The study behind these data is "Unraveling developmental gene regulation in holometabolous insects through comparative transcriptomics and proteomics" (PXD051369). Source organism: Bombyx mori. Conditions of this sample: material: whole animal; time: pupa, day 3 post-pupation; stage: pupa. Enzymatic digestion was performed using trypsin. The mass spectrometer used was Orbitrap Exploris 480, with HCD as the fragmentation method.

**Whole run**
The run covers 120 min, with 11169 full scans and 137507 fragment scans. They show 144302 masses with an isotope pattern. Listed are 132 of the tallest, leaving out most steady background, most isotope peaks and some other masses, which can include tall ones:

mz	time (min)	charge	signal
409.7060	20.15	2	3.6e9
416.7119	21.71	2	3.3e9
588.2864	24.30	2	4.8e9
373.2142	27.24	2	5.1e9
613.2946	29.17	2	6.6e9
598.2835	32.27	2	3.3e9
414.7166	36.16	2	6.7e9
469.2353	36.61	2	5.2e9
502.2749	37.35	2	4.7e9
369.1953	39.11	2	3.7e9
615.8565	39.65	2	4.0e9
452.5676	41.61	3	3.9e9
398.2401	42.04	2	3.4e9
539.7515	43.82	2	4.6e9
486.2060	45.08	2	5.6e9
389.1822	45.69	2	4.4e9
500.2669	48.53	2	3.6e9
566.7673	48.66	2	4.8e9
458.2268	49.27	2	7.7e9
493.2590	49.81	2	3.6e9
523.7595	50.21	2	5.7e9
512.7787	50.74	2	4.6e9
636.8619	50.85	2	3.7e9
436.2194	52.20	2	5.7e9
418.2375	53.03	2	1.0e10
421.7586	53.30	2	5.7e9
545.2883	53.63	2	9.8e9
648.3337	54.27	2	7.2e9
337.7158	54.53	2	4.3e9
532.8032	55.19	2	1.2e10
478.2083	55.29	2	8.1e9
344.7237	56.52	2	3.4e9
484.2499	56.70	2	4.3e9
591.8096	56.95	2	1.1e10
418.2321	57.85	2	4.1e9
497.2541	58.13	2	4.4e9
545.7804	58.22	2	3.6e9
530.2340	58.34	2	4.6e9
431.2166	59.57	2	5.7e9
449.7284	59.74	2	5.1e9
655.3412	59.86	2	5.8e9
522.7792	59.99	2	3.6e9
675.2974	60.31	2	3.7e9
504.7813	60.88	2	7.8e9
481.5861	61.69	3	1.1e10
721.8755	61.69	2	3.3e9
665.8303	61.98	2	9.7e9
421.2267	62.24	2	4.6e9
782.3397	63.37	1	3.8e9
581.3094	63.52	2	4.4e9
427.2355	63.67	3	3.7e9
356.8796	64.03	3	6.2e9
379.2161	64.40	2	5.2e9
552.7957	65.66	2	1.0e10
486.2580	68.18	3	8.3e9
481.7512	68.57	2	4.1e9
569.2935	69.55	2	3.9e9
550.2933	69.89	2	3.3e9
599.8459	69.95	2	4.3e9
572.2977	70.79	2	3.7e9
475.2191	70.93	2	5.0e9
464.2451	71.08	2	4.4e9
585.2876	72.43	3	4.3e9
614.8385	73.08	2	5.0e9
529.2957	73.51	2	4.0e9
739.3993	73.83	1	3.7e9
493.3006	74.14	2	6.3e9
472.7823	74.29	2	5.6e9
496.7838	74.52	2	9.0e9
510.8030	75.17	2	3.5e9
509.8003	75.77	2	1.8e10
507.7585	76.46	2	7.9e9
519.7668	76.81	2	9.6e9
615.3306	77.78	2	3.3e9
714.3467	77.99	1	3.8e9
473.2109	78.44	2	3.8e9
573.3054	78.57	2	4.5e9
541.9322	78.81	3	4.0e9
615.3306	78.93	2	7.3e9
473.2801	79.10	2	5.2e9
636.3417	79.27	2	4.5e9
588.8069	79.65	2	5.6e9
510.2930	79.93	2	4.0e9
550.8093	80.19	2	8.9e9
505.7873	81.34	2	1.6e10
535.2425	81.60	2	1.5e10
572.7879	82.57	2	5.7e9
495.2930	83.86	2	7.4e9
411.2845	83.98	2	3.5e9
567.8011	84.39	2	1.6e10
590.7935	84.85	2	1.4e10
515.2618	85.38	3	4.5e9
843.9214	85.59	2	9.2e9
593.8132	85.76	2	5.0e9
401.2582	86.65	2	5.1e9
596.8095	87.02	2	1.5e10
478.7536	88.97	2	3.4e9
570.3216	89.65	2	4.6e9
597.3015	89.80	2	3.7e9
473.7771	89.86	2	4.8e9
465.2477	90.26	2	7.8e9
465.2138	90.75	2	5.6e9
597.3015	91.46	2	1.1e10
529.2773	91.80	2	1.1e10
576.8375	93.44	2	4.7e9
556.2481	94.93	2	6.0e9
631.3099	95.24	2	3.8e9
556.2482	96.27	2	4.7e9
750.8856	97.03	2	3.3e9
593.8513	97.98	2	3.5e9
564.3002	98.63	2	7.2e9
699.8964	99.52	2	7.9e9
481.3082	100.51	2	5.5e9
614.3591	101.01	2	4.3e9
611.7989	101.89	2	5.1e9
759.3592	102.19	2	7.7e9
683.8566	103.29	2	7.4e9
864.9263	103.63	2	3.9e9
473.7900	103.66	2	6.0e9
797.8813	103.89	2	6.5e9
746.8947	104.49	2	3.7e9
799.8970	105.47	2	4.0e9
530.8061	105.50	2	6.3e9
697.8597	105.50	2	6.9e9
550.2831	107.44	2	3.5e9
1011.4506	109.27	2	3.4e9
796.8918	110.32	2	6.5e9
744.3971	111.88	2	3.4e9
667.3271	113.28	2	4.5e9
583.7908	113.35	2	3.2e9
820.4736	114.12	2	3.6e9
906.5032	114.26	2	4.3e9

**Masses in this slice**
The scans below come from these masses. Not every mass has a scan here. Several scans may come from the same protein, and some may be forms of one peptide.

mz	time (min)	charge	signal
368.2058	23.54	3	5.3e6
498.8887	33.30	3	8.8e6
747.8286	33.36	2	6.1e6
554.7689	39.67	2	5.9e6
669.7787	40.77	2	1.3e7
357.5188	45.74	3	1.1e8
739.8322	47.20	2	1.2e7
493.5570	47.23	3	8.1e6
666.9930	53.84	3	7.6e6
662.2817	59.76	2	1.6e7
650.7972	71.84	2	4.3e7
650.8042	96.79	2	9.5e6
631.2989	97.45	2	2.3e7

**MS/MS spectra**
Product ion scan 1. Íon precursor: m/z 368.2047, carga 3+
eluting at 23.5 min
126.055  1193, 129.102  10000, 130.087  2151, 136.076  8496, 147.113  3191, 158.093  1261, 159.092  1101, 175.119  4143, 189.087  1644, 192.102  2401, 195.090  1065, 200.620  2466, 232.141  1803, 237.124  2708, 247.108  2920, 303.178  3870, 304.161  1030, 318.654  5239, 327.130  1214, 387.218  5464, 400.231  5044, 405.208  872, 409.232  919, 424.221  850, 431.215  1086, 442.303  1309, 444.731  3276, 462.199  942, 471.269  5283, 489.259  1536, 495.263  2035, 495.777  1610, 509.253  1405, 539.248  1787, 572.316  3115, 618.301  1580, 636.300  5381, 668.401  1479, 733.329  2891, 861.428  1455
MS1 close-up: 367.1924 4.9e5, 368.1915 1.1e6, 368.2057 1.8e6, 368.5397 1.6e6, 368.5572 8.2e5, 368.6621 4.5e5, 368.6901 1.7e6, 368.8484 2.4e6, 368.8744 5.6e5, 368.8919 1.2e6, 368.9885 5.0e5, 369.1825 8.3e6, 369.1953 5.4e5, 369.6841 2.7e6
Assigned peaks: 175.12 = y1 +R, 232.14 = y2 +G, 303.18 = y3 +A, 489.26 = y4 +W, 618.30 = y5 +E, 733.33 = y6 +D, 861.43 = y7 +K, 431.22 = y7(2+), 495.26 = y8(2+) +K, 158.09 = y1-NH3, 159.09 = imm. W
Best candidate: IKKDEWAGR
How sure: confident
From: TLC domain-containing protein (101745731, A0A8R1WMH4)

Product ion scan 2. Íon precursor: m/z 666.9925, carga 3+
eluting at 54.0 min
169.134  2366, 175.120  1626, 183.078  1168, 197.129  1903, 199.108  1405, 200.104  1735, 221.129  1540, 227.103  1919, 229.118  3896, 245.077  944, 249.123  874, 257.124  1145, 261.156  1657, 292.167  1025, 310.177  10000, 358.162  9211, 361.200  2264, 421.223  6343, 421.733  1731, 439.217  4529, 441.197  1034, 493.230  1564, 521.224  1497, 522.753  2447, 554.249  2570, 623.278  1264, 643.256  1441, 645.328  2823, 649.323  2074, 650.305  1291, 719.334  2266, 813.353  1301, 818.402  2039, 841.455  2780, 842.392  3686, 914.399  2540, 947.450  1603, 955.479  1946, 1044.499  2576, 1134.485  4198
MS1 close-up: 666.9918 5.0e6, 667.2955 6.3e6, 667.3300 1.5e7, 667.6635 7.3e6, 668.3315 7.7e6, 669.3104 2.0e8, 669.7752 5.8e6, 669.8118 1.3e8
Assigned peaks: 261.16 = y2 +NK, 719.33 = y6, 818.40 = y7 +V, 947.45 = y8 +E, 1044.50 = y9 +P, 522.75 = y9(2+), 842.39 = b8, 955.48 = b9 +L
Best candidate: KAPVDESDLPEVDQNTNK
How sure: fairly confident
From: TLC domain-containing protein (101745731, A0A8R1WMH4)

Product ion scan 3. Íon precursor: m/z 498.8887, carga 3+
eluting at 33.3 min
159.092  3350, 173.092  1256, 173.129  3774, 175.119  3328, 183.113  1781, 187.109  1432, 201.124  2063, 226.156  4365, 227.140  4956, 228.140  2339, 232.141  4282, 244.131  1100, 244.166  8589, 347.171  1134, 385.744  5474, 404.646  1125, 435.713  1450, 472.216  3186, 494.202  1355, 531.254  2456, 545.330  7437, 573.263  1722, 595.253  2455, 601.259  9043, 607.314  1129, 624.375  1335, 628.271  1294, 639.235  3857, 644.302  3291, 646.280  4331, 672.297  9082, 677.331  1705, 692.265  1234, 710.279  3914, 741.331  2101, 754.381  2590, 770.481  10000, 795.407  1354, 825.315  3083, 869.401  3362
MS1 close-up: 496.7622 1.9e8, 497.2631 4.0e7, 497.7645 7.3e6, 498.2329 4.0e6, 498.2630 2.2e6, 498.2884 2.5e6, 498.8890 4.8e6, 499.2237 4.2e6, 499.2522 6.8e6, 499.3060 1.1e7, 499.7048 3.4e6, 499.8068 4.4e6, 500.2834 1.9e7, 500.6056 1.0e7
Assigned peaks: 175.12 = y1 +R, 232.14 = y2 +G, 347.17 = y3 +D, 494.20 = y4 +M[Oxidation], 595.25 = y5 +T, 710.28 = y6 +D, 472.22 = b4, 601.26 = b5 +E, 672.30 = b6 +A, 531.25 = y5-CH4SO, 646.28 = y6-CH4SO, 692.27 = y6-H2O, 573.26 = a5, 644.30 = a6
Best candidate: RDAEEALDTM[Oxidation]DGR
How sure: confident
From: Serine/arginine-rich splicing factor 2 (692842, Q2F654)

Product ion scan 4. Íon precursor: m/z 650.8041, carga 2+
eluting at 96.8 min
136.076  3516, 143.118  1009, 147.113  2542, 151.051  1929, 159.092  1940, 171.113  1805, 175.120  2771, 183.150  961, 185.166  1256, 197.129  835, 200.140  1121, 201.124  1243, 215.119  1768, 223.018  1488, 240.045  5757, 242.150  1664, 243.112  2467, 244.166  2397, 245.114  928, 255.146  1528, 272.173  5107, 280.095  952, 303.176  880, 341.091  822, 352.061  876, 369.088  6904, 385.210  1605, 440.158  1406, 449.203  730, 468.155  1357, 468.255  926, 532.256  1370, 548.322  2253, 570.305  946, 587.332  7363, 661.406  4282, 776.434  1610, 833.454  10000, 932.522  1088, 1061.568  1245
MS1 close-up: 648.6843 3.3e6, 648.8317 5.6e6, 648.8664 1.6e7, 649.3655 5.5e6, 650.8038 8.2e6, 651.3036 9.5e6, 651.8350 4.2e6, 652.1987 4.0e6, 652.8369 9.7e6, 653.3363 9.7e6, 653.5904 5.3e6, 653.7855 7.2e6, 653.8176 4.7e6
Assigned peaks: -
Best candidate: not identified

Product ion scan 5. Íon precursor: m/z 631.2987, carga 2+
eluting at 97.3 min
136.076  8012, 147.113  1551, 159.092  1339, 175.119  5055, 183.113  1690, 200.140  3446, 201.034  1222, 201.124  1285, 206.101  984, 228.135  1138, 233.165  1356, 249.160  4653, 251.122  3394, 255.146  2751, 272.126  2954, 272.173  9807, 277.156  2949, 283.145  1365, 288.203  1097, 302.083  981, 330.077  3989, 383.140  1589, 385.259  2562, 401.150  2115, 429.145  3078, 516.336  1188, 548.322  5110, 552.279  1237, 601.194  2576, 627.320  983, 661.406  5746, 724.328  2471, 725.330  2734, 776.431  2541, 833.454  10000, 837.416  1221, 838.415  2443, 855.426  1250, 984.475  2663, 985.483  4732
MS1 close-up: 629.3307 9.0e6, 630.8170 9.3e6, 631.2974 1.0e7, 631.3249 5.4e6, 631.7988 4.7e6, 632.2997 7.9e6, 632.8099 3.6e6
Assigned peaks: 175.12 = y1 +R, 272.17 = y2 +P, 385.26 = y3 +I, 548.32 = y4 +Y, 661.41 = y5 +I, 776.43 = y6 +D, 833.45 = y7 +G, 201.03 = b2 +C[Pyro-carbamidomethyl]G, 330.08 = b3 +E, 429.15 = b4 +V, 601.19 = b6 +GD, 255.15 = y2-NH3, 302.08 = a3, 401.15 = a4, 249.16 = internal IY-CO, 272.13 = internal VGD, 277.16 = internal IY, 136.08 = imm. Y
Best candidate: C[Pyro-carbamidomethyl]GEVGDIYIPR
How sure: leaning
From: Serine/arginine-rich splicing factor 2 (692842, Q2F654), if the peptide is right

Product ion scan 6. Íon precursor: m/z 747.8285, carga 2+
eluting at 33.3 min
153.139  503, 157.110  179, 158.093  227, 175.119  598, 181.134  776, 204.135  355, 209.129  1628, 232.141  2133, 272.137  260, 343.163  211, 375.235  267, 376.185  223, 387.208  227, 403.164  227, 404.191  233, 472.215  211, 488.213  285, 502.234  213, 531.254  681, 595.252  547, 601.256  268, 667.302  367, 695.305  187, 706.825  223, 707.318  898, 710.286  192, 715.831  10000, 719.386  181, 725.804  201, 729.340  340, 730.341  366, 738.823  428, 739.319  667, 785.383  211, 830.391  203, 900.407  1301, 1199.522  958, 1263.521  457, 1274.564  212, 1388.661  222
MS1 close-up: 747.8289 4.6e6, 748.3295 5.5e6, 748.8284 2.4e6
Same neutral mass as scan 3, at another charge and at about the same time. Recurring here: scan 3's b4, b5, y1, y2, y5 and y6.
Assigned peaks: 175.12 = y1 +R, 232.14 = y2 +G, 595.25 = y5 +TM[Oxidation]D, 710.29 = y6 +D, 272.14 = b2 +RD, 472.22 = b4 +AE, 601.26 = b5 +E, 785.38 = b7 +AL, 900.41 = b8 +D, 1263.52 = b11 +TM[Oxidation]D, 157.11 = y1-H2O, 158.09 = y1-NH3, 531.25 = y5-CH4SO, 1199.52 = b11-CH4SO, 715.83 = parent-CH4SO(2+), 738.82 = parent-H2O(2+), 739.32 = parent-NH3(2+)
Best candidate: RDAEEALDTM[Oxidation]DGR
How sure: confident
From: Serine/arginine-rich splicing factor 2 (692842, Q2F654)

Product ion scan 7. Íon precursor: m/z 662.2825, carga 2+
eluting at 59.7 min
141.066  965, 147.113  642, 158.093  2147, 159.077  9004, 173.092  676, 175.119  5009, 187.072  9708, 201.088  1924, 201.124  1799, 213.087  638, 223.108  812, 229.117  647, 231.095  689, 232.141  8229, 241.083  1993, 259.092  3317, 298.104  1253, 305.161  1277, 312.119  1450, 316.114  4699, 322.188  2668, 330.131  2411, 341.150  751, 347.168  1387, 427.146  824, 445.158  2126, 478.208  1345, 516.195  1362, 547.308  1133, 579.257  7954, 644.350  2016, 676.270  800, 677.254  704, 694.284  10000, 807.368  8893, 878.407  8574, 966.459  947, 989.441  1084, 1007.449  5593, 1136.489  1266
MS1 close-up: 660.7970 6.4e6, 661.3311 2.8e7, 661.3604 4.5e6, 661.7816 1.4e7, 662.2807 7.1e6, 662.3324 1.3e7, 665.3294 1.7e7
Assigned peaks: 175.12 = y1 +R, 232.14 = y2 +G, 347.17 = y3 +D, 478.21 = y4 +M, 579.26 = y5 +T, 694.28 = y6 +D, 807.37 = y7 +L, 878.41 = y8 +A, 1007.45 = y9 +E, 1136.49 = y10 +E, 187.07 = b2 +DA, 316.11 = b3 +E, 445.16 = b4 +E, 516.20 = b5 +A, 158.09 = y1-NH3, 676.27 = y6-H2O, 677.25 = y6-NH3, 989.44 = y9-H2O, 298.10 = b3-H2O, 427.15 = b4-H2O, 159.08 = a2, 173.09 = internal AE-CO, 201.09 = internal AE, 201.12 = internal LD-CO, 229.12 = internal LD, 241.08 = internal EE-H2O, 259.09 = internal EE, 312.12 = internal AEE-H2O, 330.13 = internal AEE
Best candidate: DAEEALDTMDGR selected as M+1
How sure: confident
From: Serine/arginine-rich splicing factor 2 (692842, Q2F654)

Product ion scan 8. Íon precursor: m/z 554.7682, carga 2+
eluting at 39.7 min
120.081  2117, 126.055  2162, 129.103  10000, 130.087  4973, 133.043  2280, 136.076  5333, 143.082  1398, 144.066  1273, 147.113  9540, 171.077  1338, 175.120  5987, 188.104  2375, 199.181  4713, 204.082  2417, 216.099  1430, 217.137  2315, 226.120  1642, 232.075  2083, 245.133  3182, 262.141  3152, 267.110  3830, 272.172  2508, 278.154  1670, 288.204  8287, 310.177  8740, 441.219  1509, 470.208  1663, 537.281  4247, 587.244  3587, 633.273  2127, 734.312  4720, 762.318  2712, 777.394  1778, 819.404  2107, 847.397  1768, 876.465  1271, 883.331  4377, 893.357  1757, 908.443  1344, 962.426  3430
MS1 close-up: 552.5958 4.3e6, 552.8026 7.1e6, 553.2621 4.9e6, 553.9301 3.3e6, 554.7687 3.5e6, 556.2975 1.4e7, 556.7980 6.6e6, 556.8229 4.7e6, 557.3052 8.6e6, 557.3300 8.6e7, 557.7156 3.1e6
Assigned peaks: 147.11 = y1 +K, 262.14 = y2 +D, 587.24 = b5, 734.31 = b6 +F, 847.40 = b7 +L, 962.43 = b8 +D, 129.10 = y1-H2O, 130.09 = y1-NH3, 819.40 = a7, 120.08 = imm. F
Best candidate: GEREDFLDK
How sure: confident
From: TLC domain-containing protein (101745731, A0A8R1WMH4)
Apparently also in the isolation window: NTMEYC[Carbamidomethyl]YK/2 at m/z 554.73, with 216.10 = b2, 310.18 = y2, 470.21 = y3, 633.27 = y4, 762.32 = y5, 893.36 = y6

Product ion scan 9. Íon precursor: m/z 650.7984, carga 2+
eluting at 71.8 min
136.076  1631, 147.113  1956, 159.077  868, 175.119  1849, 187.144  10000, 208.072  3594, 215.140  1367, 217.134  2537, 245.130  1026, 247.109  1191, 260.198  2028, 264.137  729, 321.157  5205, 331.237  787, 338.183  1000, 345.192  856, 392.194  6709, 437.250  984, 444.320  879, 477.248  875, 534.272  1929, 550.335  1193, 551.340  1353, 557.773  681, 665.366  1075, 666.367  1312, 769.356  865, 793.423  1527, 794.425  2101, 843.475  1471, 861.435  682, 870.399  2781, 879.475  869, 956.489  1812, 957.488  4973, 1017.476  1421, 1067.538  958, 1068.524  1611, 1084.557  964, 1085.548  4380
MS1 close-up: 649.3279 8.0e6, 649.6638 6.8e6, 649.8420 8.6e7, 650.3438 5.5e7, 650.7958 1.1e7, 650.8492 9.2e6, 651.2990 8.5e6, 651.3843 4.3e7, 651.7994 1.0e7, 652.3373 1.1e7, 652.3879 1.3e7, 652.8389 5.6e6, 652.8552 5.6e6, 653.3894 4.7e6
Assigned peaks: 147.11 = y1 +K, 477.25 = y4 +SGW, 769.36 = y6 +YE, 870.40 = y7 +T, 1017.48 = y8 +F, 557.77 = y9(2+) +P, 159.08 = a2, 136.08 = imm. Y
Best candidate: GEPFTYESGWK
How sure: fairly confident
From: TLC domain-containing protein (101745731, A0A8R1WMH4)

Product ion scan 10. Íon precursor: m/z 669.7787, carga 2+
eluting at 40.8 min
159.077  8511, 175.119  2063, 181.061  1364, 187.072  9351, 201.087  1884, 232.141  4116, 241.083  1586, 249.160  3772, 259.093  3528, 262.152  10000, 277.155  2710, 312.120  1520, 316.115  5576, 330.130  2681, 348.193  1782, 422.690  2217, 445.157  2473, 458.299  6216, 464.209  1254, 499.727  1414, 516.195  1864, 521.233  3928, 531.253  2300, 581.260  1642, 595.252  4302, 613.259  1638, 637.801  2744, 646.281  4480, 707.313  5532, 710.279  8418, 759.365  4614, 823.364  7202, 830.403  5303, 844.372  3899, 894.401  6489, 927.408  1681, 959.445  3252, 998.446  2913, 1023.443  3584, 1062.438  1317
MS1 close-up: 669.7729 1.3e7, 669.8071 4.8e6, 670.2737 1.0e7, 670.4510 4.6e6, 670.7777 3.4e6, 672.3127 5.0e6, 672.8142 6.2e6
Relative to scan 6, the neutral mass is about 156.10 Da lighter. The peaks in common include that scan's y1, y2, y5 and y6. Shifted by that mass: scan 6's b4 to 316.12 (b3 here), b5 to 445.16 (b4 here).
Assigned peaks: 175.12 = y1 +R, 232.14 = y2 +G, 595.25 = y5 +TM[Oxidation]D, 710.28 = y6 +D, 823.36 = y7 +L, 894.40 = y8 +A, 1023.44 = y9 +E, 187.07 = b2 +DA, 316.12 = b3 +E, 445.16 = b4 +E, 516.20 = b5 +A, 531.25 = y5-CH4SO, 646.28 = y6-CH4SO, 759.37 = y7-CH4SO, 830.40 = y8-CH4SO, 959.45 = y9-CH4SO, 159.08 = a2, 201.09 = internal AE, 241.08 = internal EE-H2O, 259.09 = internal EE, 312.12 = internal AEE-H2O, 330.13 = internal AEE
Best candidate: DAEEALDTM[Oxidation]DGR
How sure: confident
From: Serine/arginine-rich splicing factor 2 (692842, Q2F654)
Apparently also in the isolation window: IYAM[Oxidation]HWGSDSR/2 at m/z 669.80, with 262.15 = y2, 277.16 = b2, 348.19 = b3, 464.21 = y4, 521.23 = y5, 707.31 = y6, 844.37 = y7, 1062.44 = y9

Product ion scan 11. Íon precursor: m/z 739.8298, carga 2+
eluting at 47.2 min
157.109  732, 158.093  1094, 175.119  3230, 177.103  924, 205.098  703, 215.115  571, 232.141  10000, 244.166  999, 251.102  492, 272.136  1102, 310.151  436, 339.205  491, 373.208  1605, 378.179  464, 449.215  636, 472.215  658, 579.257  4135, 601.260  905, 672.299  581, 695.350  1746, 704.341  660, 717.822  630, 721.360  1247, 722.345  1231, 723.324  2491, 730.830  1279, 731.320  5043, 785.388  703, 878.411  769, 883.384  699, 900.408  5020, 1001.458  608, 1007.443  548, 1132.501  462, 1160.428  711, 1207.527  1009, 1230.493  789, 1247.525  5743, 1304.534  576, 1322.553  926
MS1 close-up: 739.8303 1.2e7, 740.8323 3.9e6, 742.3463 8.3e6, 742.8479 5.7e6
Compared with scan 6, this peptide measures about 16.00 Da lighter. Shared peaks include that scan's b2, b4, b5, b7, b8, y1 and y2. Shifted by that mass: that scan's b11 to 1247.53, y5 to 579.26.
Assigned peaks: 175.12 = y1 +R, 232.14 = y2 +G, 579.26 = y5 +TMD, 878.41 = y8 +ALD, 1007.44 = y9 +E, 1207.53 = y11 +AE, 1322.55 = y12 +D, 272.14 = b2 +RD, 472.22 = b4 +AE, 601.26 = b5 +E, 672.30 = b6 +A, 785.39 = b7 +L, 900.41 = b8 +D, 1001.46 = b9 +T, 1132.50 = b10 +M, 1247.53 = b11 +D, 1304.53 = b12 +G, 157.11 = y1-H2O, 158.09 = y1-NH3, 215.12 = y2-NH3, 883.38 = b8-NH3, 1230.49 = b11-NH3, 730.83 = parent-H2O(2+), 731.32 = parent-NH3(2+)
Best candidate: RDAEEALDTMDGR
How sure: confident
From: Serine/arginine-rich splicing factor 2 (692842, Q2F654)

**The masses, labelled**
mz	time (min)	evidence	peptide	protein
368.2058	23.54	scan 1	IKKDEWAGR	TLC domain-containing protein (A0A8R1WMH4)
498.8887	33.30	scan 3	RDAEEALDTM[Oxidation]DGR	Serine/arginine-rich splicing factor 2 (Q2F654)
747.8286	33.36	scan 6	RDAEEALDTM[Oxidation]DGR	Serine/arginine-rich splicing factor 2 (Q2F654)
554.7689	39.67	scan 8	GEREDFLDK	TLC domain-containing protein (A0A8R1WMH4)
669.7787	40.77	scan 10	DAEEALDTM[Oxidation]DGR	Serine/arginine-rich splicing factor 2 (Q2F654)
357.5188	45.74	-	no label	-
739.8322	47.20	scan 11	RDAEEALDTMDGR	Serine/arginine-rich splicing factor 2 (Q2F654)
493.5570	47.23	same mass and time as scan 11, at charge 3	RDAEEALDTMDGR	Serine/arginine-rich splicing factor 2 (Q2F654)
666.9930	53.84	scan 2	KAPVDESDLPEVDQNTNK	TLC domain-containing protein (A0A8R1WMH4)
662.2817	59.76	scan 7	DAEEALDTMDGR selected as M+1	Serine/arginine-rich splicing factor 2 (Q2F654)
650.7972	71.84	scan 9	GEPFTYESGWK	TLC domain-containing protein (A0A8R1WMH4)
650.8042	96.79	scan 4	no label	-
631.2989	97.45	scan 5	C[Pyro-carbamidomethyl]GEVGDIYIPR (uncertain)	Serine/arginine-rich splicing factor 2 (Q2F654), if the peptide is right

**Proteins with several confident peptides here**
- Scans 1, 2, 8 and 9: 4 peptides of TLC domain-containing protein (101745731, A0A8R1WMH4). These scans cover residues 73-83, 193-201, 249-257 and 348-365 of its 378 residues.
- Scans 3, 6, 7, 10 and 11: 2 peptides of Serine/arginine-rich splicing factor 2 (692842, Q2F654). These scans cover residues 66-78 of its 154 residues. Scan 5 may belong here too.